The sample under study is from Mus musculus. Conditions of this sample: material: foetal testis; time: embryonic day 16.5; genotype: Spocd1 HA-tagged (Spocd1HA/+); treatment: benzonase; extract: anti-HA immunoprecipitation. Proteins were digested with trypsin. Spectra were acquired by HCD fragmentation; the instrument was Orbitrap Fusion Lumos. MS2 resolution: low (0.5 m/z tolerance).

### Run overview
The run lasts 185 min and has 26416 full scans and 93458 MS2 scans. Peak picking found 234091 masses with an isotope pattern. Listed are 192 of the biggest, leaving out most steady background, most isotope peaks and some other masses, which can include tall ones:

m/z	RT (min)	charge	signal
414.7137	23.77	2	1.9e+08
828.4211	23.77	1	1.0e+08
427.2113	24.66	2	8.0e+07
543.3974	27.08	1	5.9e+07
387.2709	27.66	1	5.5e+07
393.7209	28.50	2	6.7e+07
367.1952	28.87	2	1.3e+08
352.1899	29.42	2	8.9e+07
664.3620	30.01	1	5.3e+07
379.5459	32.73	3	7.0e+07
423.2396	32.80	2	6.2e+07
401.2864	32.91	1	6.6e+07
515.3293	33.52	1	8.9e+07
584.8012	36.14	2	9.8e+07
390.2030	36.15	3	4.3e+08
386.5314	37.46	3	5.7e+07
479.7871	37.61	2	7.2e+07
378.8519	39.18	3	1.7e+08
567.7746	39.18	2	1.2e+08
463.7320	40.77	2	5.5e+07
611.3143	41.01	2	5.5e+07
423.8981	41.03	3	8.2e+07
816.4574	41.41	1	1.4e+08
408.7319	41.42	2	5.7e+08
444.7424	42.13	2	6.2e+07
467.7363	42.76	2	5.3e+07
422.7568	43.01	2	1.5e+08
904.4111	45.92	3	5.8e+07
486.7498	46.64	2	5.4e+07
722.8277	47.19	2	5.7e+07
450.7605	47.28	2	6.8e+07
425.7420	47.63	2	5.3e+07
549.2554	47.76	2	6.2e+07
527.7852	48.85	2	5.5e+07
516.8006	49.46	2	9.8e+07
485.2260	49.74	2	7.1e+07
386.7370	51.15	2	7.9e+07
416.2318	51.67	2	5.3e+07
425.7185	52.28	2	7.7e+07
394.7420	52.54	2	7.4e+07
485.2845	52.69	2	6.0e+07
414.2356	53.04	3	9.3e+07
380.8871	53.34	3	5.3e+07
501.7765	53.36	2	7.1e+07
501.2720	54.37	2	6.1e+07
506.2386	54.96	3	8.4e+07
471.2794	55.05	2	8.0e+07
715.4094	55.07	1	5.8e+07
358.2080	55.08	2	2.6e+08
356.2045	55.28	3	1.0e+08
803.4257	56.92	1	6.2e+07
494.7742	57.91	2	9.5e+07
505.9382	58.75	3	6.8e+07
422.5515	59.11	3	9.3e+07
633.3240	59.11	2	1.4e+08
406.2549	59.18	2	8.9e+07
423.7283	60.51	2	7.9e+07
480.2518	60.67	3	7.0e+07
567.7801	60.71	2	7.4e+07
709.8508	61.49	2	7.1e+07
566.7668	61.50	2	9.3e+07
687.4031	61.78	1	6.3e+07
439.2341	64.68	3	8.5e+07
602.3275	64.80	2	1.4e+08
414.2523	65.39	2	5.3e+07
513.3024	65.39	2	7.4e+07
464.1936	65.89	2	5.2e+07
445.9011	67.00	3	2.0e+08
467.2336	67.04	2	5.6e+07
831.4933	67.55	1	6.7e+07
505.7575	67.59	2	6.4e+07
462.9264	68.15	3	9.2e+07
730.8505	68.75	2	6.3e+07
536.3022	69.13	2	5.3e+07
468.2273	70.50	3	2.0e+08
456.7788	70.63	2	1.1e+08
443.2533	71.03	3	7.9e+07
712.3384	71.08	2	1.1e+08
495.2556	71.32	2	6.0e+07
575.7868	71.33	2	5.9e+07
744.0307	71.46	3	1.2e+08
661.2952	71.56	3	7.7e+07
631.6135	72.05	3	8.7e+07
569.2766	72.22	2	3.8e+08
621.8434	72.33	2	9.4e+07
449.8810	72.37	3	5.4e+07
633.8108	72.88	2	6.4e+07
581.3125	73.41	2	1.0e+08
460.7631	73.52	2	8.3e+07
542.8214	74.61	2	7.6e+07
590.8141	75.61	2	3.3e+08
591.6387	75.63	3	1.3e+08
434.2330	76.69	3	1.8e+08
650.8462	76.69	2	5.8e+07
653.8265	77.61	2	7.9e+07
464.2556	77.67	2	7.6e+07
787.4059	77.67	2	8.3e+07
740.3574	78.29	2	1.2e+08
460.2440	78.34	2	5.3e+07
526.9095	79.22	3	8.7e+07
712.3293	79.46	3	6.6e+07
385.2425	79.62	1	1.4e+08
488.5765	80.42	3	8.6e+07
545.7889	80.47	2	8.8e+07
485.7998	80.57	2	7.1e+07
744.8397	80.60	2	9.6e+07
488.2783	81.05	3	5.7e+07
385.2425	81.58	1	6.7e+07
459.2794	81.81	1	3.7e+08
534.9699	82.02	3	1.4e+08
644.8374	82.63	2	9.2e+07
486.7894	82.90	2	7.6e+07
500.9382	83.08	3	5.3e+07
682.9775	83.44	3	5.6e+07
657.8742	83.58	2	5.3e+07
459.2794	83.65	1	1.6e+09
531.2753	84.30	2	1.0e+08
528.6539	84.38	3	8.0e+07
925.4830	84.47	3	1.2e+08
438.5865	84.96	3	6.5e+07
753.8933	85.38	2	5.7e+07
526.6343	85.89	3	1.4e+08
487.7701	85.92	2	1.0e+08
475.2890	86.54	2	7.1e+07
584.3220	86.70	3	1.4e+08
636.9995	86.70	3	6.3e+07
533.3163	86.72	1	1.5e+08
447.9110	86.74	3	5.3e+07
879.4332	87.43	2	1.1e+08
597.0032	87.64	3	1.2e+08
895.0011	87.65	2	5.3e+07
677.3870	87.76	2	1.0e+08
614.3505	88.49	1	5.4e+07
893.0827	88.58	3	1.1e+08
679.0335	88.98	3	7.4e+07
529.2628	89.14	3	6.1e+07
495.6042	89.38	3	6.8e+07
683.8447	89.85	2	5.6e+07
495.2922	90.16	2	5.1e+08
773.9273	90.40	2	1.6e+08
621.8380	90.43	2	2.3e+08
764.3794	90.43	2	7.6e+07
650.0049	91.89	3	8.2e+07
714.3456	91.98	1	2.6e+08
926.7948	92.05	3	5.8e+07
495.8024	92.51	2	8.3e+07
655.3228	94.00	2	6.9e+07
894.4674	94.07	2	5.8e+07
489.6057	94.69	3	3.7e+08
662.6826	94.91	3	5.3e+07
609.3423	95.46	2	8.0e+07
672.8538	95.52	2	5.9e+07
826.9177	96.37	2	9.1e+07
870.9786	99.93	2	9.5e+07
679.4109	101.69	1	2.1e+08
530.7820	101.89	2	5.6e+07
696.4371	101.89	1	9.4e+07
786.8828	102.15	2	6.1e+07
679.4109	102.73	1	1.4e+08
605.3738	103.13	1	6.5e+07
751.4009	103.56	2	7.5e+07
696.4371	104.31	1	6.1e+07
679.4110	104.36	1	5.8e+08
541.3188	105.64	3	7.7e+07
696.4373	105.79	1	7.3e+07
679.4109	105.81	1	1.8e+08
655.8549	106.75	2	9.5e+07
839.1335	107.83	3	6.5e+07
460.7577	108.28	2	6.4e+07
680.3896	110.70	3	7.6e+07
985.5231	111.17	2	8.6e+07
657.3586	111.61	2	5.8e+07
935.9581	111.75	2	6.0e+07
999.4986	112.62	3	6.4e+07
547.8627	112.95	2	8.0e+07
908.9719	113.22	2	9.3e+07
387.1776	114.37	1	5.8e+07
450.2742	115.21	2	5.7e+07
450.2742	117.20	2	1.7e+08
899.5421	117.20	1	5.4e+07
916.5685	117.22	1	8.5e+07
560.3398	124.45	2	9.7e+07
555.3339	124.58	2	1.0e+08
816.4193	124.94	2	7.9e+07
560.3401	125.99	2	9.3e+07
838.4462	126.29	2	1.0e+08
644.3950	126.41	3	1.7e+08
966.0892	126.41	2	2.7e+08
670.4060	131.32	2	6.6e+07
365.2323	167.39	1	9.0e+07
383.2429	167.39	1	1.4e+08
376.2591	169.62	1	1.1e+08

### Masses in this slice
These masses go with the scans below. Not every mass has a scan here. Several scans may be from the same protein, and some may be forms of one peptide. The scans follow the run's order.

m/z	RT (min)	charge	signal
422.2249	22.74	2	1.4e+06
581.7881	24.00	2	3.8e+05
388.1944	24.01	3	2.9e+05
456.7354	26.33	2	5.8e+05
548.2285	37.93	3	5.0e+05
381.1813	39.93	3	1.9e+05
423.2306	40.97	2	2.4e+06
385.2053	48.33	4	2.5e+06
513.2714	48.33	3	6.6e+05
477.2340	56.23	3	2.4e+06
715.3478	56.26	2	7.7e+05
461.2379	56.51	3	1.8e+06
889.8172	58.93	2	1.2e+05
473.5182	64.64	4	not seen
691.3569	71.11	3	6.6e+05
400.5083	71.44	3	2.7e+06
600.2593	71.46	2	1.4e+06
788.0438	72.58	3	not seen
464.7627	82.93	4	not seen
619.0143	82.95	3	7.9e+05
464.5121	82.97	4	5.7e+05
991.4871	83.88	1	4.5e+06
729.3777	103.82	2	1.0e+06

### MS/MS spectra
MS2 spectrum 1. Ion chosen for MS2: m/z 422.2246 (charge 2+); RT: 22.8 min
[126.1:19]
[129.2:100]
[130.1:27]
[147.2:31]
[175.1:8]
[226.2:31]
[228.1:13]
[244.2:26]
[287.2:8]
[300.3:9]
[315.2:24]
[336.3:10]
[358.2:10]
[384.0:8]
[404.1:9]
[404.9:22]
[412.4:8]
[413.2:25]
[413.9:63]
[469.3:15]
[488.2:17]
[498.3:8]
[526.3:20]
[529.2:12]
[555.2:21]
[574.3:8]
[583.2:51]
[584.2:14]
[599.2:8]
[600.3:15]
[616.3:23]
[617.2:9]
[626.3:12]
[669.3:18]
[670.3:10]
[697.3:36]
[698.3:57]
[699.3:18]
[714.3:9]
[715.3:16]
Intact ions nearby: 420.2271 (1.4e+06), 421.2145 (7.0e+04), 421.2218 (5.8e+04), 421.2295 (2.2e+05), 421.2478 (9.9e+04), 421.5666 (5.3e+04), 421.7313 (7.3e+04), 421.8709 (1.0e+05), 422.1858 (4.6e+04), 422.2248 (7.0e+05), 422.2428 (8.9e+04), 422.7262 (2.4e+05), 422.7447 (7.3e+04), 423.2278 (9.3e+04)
Peak identities:
mz,ion
129.2,a1
147.2,y1
226.2,b2-H2O
244.2,b2
287.2,a3
315.2,b3
358.2,y4-NH3
412.4,b4
413.2,precursor-H2O^2
469.3,b5
498.3,a6
526.3,b6
529.2,y6
583.2,b7
584.2,b7 M+1
600.3,y7
669.3,y8-H2O or a8
697.3,b8
Peptide: RSAPGGGNK (confidence 99%)
Protein: Nucleophosmin (Npm1, Q61937)

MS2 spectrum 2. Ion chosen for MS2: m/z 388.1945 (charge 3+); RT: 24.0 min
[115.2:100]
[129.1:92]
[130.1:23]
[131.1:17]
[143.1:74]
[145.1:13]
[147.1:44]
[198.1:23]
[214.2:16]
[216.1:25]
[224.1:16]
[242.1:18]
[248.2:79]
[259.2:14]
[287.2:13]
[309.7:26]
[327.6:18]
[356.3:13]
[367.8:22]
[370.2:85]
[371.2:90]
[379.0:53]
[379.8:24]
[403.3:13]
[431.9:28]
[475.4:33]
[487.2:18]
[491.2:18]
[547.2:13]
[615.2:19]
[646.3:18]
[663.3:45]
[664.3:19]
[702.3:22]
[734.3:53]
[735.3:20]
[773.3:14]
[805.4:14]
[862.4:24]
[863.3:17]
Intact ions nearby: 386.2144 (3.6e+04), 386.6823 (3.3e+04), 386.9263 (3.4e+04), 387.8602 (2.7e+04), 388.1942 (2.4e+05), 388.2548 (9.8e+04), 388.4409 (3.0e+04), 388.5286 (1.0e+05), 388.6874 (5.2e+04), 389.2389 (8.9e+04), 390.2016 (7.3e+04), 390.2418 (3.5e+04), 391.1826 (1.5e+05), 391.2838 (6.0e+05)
Peak identities:
mz,ion
115.2,a2
129.1,y1-H2O
143.1,b2
147.1,y1
214.2,b3
248.2,y2
327.6,b9-H2O^2
367.8,y7^2
403.3,y8^2
431.9,y9^2
475.4,y10^2
491.2,y4
646.3,y6-NH3
663.3,y6
664.3,y6 M+1
734.3,y7
735.3,y7 M+1
805.4,y8
862.4,y9
863.3,y9 M+1
Peptide: AAASGAAGDKDTK (confidence 99%)
Protein: Cytoskeleton-associated protein 5 (Ckap5, A2AGT5)

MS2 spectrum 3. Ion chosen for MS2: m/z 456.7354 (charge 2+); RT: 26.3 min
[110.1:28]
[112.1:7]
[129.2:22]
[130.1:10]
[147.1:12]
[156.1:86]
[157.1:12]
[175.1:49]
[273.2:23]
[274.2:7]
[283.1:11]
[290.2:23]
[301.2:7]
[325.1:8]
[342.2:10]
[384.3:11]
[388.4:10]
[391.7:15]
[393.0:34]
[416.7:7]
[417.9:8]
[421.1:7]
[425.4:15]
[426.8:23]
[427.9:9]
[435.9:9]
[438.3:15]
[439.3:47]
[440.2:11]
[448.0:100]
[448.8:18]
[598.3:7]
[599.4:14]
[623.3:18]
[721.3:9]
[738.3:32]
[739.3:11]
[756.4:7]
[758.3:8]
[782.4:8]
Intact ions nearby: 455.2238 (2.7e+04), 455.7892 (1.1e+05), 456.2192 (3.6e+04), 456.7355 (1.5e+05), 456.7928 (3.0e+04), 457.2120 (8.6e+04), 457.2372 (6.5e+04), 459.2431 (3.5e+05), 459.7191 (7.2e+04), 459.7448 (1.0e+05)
Peak identities:
mz,ion
110.1,immonium H
129.2,a1
175.1,y1
273.2,y2-NH3
290.2,y2
448.0,precursor-H2O^2
623.3,b5
721.3,b6-NH3
738.3,b6
756.4,y6
Peptide: RTLDHDR (confidence 60%); or RIHSEDR (confidence 20%)
Protein: Attractin (Atrn, Q9WU60), if the peptide is right

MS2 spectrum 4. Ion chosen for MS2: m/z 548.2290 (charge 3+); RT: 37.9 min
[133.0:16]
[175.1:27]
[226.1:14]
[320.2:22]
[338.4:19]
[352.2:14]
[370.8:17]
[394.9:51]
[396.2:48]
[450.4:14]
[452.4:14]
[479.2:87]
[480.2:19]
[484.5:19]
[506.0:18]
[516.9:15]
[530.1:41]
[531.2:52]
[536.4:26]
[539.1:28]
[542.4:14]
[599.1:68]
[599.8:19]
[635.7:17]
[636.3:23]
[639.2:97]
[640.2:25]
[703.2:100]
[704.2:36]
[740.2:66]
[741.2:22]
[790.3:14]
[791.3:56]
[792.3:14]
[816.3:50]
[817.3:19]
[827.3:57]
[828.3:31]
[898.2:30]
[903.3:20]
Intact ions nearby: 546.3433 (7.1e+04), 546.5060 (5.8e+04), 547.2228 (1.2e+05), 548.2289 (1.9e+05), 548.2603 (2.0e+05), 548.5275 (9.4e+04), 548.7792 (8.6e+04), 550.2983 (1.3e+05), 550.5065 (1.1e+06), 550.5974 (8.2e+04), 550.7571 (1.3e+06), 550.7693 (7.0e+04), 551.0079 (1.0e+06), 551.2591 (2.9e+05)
Peak identities:
mz,ion
175.1,y1
320.2,y5^2
352.2,b6^2
370.8,y6^2
452.4,b8^2
479.2,y4
480.2,y4 M+1
542.4,precursor-H2O^3
639.2,y5
640.2,y5 M+1
703.2,b6
704.2,b6 M+1
740.2,y6
741.2,y6 M+1
816.3,b7
817.3,b7 M+1
827.3,y7
828.3,y7 M+1
903.3,b8
Peptide: AC(+57.02)REGELSTC(+57.02)GC(+57.02)SR (confidence 99%)
Protein: Protein Wnt-5a (Wnt5a, P22725) (or a close relative)

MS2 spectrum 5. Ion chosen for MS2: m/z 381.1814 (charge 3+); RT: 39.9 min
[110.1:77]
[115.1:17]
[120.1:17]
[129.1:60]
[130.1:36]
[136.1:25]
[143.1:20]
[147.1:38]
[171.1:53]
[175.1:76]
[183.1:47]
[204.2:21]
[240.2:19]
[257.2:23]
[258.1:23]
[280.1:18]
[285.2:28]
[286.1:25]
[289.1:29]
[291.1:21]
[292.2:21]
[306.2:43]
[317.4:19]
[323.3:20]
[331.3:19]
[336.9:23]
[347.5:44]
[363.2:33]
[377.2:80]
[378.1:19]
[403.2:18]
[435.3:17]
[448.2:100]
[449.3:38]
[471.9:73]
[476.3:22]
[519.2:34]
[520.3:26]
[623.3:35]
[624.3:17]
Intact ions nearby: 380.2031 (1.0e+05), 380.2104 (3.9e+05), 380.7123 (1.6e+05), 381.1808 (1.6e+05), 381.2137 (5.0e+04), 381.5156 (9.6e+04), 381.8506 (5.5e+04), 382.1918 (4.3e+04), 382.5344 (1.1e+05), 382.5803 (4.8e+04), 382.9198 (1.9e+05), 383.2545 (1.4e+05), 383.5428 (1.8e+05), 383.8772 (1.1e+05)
Peak identities:
mz,ion
136.1,immonium Y
175.1,y1
240.2,b2-H2O
289.1,y2-NH3
306.2,y2
347.5,b6^2
377.2,y3
378.1,y3 M+1
403.2,b3-H2O
448.2,y4
449.3,y4 M+1
519.2,y5
623.3,b5
624.3,b5 M+1
Peptide: EKYDSAAAMR (confidence 99%)
Protein: Protein Wnt-5a (Wnt5a, P22725) (or a close relative)

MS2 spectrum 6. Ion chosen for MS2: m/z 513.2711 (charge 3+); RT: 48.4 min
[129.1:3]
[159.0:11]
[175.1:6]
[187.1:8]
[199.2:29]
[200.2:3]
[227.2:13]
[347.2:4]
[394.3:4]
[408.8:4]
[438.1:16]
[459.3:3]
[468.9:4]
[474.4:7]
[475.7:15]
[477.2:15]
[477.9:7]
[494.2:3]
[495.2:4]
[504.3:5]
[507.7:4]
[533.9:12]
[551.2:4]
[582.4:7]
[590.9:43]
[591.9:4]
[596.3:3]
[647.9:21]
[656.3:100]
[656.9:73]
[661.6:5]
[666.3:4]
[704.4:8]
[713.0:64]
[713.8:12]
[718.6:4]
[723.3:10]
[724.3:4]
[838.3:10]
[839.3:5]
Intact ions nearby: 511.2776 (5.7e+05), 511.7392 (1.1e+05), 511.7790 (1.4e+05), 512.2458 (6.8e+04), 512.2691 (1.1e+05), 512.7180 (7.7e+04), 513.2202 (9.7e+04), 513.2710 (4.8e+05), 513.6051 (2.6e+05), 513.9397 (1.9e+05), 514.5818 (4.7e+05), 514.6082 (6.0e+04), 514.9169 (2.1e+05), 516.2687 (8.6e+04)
Peak identities:
mz,ion
175.1,y1
199.2,a2
227.2,b2
408.8,y7^2
438.1,y11^3
459.3,y4
475.7,b8^2 or y12^3
477.2,y8^2
533.9,y9^2
590.9,y10^2
656.3,y11^2
713.0,y12^2
Peptide: ILMNLHNNEAGRR (confidence 99%)
Protein: Protein Wnt-5a (Wnt5a, P22725)

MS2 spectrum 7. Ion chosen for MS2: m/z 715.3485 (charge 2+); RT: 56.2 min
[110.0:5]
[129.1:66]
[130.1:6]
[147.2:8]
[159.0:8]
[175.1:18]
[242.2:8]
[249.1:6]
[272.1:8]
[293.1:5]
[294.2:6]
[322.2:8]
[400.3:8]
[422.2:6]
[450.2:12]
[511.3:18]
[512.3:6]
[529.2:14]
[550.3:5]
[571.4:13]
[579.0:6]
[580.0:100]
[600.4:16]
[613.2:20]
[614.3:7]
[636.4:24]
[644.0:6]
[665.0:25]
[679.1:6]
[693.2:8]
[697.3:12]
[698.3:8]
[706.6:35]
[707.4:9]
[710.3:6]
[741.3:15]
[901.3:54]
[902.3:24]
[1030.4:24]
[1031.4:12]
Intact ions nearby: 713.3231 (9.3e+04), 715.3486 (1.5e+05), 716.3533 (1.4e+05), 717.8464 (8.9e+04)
Peak identities:
mz,ion
159.0,b2
175.1,y1
272.1,b3
322.2,y2
400.3,b4
450.2,y3
511.3,b5-H2O
529.2,b5
580.0,y8^2
613.2,y4
614.3,y4 M+1
636.4,y9^2
665.0,y10^2
706.6,precursor-H2O^2
741.3,y5
901.3,y6
902.3,y6 M+1
1030.4,y7
1031.4,y7 M+1
Peptide: TGIKEC(+57.02)QYQFR (confidence 99%)
Protein: Protein Wnt-5a (Wnt5a, P22725)

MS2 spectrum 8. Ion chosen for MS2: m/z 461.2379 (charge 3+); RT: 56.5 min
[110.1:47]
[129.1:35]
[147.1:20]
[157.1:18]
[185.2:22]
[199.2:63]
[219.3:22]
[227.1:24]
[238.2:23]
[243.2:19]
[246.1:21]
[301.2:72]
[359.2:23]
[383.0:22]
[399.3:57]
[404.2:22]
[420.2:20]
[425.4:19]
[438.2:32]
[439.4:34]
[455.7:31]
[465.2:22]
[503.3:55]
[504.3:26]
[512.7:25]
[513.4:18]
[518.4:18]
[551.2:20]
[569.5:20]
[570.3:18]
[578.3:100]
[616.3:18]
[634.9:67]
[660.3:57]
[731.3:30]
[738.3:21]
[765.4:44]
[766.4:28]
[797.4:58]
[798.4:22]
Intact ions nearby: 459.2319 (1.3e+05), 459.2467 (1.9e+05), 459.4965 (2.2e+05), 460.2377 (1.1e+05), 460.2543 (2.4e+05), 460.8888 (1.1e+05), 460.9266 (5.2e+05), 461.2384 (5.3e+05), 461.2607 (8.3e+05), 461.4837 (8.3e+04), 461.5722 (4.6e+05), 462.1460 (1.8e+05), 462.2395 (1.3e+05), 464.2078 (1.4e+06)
Compared with scan 6, the neutral mass is about 156.10 Da lighter. Recurring here: scan 6's b2. Shifted by that mass, divided by the ion's charge: scan 6's y8^2 to 399.3 (y7^2 here), y10^2 to 512.7 (y9^2 here), y11^2 to 578.3 (y10^2 here), y12^2 to 634.9 (y11^2 here).
Peak identities:
mz,ion
110.1,immonium H
157.1,y1-H2O
199.2,a2
227.1,b2
399.3,y7^2
512.7,y9^2
578.3,y10^2
634.9,y11^2
660.3,y6
797.4,y7
798.4,y7 M+1
Peptide: ILMNLHNNEAGR (confidence 99%)
Protein: Protein Wnt-5a (Wnt5a, P22725)

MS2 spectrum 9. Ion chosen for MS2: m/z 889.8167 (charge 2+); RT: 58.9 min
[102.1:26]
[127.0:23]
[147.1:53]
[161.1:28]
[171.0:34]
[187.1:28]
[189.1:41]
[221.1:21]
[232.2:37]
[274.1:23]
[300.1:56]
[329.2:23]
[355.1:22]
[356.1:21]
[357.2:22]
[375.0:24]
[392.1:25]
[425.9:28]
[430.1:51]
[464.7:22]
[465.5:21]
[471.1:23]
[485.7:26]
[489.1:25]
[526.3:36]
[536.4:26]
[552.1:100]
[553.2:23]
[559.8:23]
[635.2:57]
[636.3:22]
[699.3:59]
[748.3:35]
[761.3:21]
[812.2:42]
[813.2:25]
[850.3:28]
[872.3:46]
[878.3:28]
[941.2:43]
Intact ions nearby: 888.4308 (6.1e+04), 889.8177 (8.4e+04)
Peak identities:
mz,ion
161.1,a2
171.0,b2-H2O
189.1,b2
232.2,y2
300.1,b3-H2O
357.2,b4-H2O
375.0,b4 or y3-NH3
392.1,y3
552.1,y4
553.2,y4 M+1
699.3,y5
812.2,y6
813.2,y6 M+1
941.2,y7
Peptide: TSEGMDGC(+57.02)ELM(+15.99)C(+57.02)C(+57.02)GR (confidence 99%)
Protein: Protein Wnt-5a (Wnt5a, P22725) (or a close relative)

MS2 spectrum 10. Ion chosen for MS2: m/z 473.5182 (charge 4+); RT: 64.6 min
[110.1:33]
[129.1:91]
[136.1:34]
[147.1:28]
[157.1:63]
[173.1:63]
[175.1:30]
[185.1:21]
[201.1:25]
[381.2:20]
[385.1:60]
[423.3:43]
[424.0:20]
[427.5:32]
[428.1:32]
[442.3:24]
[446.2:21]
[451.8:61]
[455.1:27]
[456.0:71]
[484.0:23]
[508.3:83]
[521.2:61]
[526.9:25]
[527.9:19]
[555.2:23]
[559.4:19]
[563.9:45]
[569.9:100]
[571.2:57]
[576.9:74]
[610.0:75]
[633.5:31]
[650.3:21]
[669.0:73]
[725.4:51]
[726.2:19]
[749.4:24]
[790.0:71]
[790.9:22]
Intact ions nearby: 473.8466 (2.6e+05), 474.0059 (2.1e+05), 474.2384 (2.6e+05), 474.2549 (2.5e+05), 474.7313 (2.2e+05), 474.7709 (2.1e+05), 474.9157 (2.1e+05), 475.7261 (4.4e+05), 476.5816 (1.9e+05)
Peak identities:
mz,ion
110.1,immonium H
175.1,y1
185.1,b2
385.1,y10^3
442.3,b4
451.8,y8^2
484.0,y13^3
508.3,y9^2
555.2,b5
569.9,y15^3
576.9,y10^2
633.5,y11^2
650.3,b12-H2O^2
669.0,y12^2
725.4,y13^2
790.0,y14^2
Peptide: ALKEIAIHIGDRDNAVR (confidence 99%)
Protein: Cytoskeleton-associated protein 5 (Ckap5, A2AGT5)

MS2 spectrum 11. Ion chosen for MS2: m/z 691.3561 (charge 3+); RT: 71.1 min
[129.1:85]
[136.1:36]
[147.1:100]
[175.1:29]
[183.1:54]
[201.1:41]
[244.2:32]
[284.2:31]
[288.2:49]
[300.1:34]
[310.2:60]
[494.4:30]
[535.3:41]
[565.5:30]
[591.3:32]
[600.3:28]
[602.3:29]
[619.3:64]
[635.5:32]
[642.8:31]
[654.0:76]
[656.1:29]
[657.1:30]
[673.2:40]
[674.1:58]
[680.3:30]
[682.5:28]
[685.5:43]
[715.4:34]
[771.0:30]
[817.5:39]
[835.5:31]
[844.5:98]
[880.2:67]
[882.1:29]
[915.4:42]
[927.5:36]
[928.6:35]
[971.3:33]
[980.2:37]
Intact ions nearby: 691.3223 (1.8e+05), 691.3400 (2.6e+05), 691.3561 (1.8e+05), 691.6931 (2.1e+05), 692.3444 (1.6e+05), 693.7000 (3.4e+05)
Peak identities:
mz,ion
136.1,immonium Y
147.1,y1
310.2,y2
494.4,b9^2
602.3,y4
642.8,b17^3
654.0,y17^3
685.5,precursor-H2O^3
715.4,y5
817.5,b15^2
882.1,b16^2
915.4,y7
980.2,y17^2
Peptide: IGSKENTKEGLAELYEYK (confidence 98%)
Protein: Cytoskeleton-associated protein 5 (Ckap5, A2AGT5)

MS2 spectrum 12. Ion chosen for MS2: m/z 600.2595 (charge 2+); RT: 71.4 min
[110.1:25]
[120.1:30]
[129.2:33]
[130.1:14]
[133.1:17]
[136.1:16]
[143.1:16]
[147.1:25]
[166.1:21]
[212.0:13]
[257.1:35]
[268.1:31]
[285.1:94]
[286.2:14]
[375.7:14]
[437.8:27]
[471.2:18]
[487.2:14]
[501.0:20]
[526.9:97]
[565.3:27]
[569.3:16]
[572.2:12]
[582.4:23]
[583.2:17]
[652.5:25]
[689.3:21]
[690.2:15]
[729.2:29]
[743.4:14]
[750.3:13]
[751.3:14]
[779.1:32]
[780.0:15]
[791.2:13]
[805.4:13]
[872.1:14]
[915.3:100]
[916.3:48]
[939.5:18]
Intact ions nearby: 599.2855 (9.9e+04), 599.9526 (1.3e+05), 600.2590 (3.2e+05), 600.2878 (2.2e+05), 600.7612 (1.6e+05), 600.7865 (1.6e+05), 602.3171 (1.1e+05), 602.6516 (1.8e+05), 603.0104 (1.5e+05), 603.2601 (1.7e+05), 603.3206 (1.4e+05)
Peak identities:
mz,ion
110.1,immonium H
129.2,y1-H2O
136.1,immonium Y
147.1,y1
257.1,a2
285.1,b2
471.2,b3
526.9,y7^2
569.3,y4
729.2,y5
791.2,b5
915.3,y6
916.3,y6 M+1
Peptide: FHWC(+57.02)C(+57.02)YVK (confidence 99%)
Protein: Protein Wnt-5a (Wnt5a, P22725) (or a close relative)

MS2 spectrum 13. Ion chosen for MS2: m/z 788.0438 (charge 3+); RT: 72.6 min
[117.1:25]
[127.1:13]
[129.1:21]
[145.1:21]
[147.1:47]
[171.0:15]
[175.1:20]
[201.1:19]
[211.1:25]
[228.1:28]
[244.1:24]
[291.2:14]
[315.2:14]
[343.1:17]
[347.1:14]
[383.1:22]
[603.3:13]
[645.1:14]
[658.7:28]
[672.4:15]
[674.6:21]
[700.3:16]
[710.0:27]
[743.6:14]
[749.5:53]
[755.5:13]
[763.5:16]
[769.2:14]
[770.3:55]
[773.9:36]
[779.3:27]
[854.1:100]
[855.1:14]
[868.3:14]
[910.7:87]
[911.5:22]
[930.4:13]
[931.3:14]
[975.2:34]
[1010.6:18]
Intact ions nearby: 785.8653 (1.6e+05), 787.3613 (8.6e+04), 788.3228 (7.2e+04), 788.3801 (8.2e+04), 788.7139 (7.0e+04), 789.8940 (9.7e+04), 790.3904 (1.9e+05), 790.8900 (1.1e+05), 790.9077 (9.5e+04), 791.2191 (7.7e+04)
Peak identities:
mz,ion
175.1,y1
211.1,b2-NH3
228.1,b2
315.2,a3
343.1,b3
674.6,y10^2
710.0,y11^2
773.9,y12^2
854.1,y13^2
910.7,y14^2
975.2,y15^2
1010.6,y16^2
Peptide: VQDAELC(+57.02)QAQNRQEEFLQR (confidence 99%)
Protein: Serine/threonine-protein kinase MRCK gamma (Cdc42bpg, Q80UW5)

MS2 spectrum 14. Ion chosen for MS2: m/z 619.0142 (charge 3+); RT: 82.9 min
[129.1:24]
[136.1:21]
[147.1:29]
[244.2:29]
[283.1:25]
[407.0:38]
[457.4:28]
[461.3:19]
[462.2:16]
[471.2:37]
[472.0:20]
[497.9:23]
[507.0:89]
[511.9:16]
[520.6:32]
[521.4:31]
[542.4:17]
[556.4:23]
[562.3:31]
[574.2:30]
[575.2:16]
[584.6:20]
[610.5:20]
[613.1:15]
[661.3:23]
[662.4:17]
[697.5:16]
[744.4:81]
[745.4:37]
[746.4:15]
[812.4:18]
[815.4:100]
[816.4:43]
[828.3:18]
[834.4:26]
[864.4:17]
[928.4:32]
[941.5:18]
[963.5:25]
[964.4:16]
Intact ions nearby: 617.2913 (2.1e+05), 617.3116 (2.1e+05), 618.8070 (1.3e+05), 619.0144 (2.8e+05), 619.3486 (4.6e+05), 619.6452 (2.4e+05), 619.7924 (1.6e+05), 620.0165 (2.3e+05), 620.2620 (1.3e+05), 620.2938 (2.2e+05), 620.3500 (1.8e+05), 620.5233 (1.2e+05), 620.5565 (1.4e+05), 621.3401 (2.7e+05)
Peak identities:
mz,ion
129.1,y1-H2O
136.1,b2^2
147.1,y1
407.0,b7^2
461.3,y4
471.2,b8^2
511.9,b9-H2O^2
520.6,b9^2
556.4,b10^2
574.2,y5
613.1,precursor-H2O^3
697.5,b6
744.4,y7
745.4,y7 M+1
812.4,b7
815.4,y8
816.4,y8 M+1
941.5,b8
Peptide: IRKEGLDEVAGIINEAK (confidence 99%)
Protein: Cytoskeleton-associated protein 5 (Ckap5, A2AGT5)

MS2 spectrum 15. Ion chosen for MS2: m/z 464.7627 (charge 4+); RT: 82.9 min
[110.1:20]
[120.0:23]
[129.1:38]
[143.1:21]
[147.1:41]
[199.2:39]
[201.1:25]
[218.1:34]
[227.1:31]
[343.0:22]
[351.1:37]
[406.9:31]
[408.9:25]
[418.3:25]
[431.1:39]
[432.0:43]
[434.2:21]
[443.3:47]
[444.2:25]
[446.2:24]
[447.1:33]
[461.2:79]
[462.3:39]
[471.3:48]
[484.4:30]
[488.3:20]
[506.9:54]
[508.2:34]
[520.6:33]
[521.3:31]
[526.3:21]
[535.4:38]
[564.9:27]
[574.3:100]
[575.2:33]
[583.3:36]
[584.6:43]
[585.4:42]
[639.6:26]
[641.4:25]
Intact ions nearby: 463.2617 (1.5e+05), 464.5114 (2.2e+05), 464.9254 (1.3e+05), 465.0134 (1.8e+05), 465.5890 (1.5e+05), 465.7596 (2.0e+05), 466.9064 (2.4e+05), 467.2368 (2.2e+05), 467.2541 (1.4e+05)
Peak identities:
mz,ion
129.1,y1-H2O
147.1,y1
201.1,y2-NH3
218.1,y2
406.9,b7^2
461.2,y4
471.3,b8^2
574.3,y5
575.2,y5 M+1
641.4,b12^2
Peptide: IRKEGLDEVAGIINEAK selected as M+1 (confidence 99%)
Protein: Cytoskeleton-associated protein 5 (Ckap5, A2AGT5)

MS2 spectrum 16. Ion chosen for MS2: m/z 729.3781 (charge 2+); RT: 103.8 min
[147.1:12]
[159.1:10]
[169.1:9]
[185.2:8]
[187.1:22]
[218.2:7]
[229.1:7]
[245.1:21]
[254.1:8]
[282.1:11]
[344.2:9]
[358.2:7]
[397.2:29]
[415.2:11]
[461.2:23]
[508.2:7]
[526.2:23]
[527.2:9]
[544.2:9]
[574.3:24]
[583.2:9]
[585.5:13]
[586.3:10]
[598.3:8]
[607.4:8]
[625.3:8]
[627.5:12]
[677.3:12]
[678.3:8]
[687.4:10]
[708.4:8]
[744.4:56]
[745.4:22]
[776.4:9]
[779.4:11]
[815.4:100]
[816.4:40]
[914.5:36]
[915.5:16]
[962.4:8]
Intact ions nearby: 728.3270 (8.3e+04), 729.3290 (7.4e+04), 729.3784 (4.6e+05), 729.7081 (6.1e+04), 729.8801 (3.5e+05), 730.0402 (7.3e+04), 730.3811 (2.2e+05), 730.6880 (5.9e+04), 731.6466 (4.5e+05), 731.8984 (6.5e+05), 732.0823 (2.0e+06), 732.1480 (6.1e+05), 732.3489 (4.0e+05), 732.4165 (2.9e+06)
Compared with scan 14, the neutral mass is about 397.28 Da lighter. Recurring here: scan 14's y1, y4, y5, y7 and y8. Moved by the same mass: that scan's b7 to 415.2 (b4 here), b8 to 544.2 (b5 here).
Peak identities:
mz,ion
147.1,y1
159.1,a2
169.1,b2-H2O
187.1,b2
218.2,y2
282.1,b3-H2O
397.2,b4-H2O
415.2,b4
461.2,y4
526.2,b5-H2O
527.2,b5-H2O M+1
544.2,b5
574.3,y5
625.3,b6-H2O
687.4,y6
744.4,y7
745.4,y7 M+1
815.4,y8
816.4,y8 M+1
914.5,y9
915.5,y9 M+1
Peptide: EGLDEVAGIINEAK (confidence 99%)
Protein: Cytoskeleton-associated protein 5 (Ckap5, A2AGT5)

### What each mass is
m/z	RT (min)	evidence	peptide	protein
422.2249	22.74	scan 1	RSAPGGGNK	Npm1
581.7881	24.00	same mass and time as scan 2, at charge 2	AAASGAAGDKDTK	Ckap5
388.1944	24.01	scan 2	AAASGAAGDKDTK	Ckap5
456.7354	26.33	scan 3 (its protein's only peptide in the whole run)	RTLDHDR (uncertain)	Atrn, if the peptide is right (rests on one peptide)
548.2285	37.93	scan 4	AC(+57.02)REGELSTC(+57.02)GC(+57.02)SR	Wnt5a (or a close relative)
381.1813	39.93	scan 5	EKYDSAAAMR	Wnt5a (or a close relative)
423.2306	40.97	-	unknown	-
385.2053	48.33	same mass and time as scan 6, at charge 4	ILMNLHNNEAGRR	Wnt5a
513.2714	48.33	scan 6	ILMNLHNNEAGRR	Wnt5a
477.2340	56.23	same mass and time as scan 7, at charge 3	TGIKEC(+57.02)QYQFR	Wnt5a
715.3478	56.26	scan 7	TGIKEC(+57.02)QYQFR	Wnt5a
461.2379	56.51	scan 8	ILMNLHNNEAGR	Wnt5a
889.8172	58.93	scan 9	TSEGMDGC(+57.02)ELM(+15.99)C(+57.02)C(+57.02)GR	Wnt5a (or a close relative)
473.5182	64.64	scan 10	ALKEIAIHIGDRDNAVR	Ckap5
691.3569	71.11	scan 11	IGSKENTKEGLAELYEYK	Ckap5
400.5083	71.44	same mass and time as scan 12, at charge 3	FHWC(+57.02)C(+57.02)YVK	Wnt5a (or a close relative)
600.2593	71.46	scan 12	FHWC(+57.02)C(+57.02)YVK	Wnt5a (or a close relative)
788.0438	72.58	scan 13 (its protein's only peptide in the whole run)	VQDAELC(+57.02)QAQNRQEEFLQR	Cdc42bpg (rests on one peptide)
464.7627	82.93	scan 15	IRKEGLDEVAGIINEAK selected as M+1	Ckap5
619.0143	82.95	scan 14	IRKEGLDEVAGIINEAK	Ckap5
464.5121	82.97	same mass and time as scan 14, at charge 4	IRKEGLDEVAGIINEAK	Ckap5
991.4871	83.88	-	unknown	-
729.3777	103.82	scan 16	EGLDEVAGIINEAK	Ckap5

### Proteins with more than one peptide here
- Scans 2, 10, 11, 14, 15 and 16: 5 peptides of Cytoskeleton-associated protein 5 (Ckap5, A2AGT5). These scans cover residues 521-533, 876-892, 1367-1383 and 1840-1857 of its 2032 residues.
- Scans 4, 5, 6, 7, 8, 9 and 12: 7 peptides of Protein Wnt-5a (Wnt5a, P22725). These scans cover residues 99-109, 153-166, 216-228, 268-277, 328-342 and 359-366 of its 380 residues. 4 of the peptides could also come from a close relative.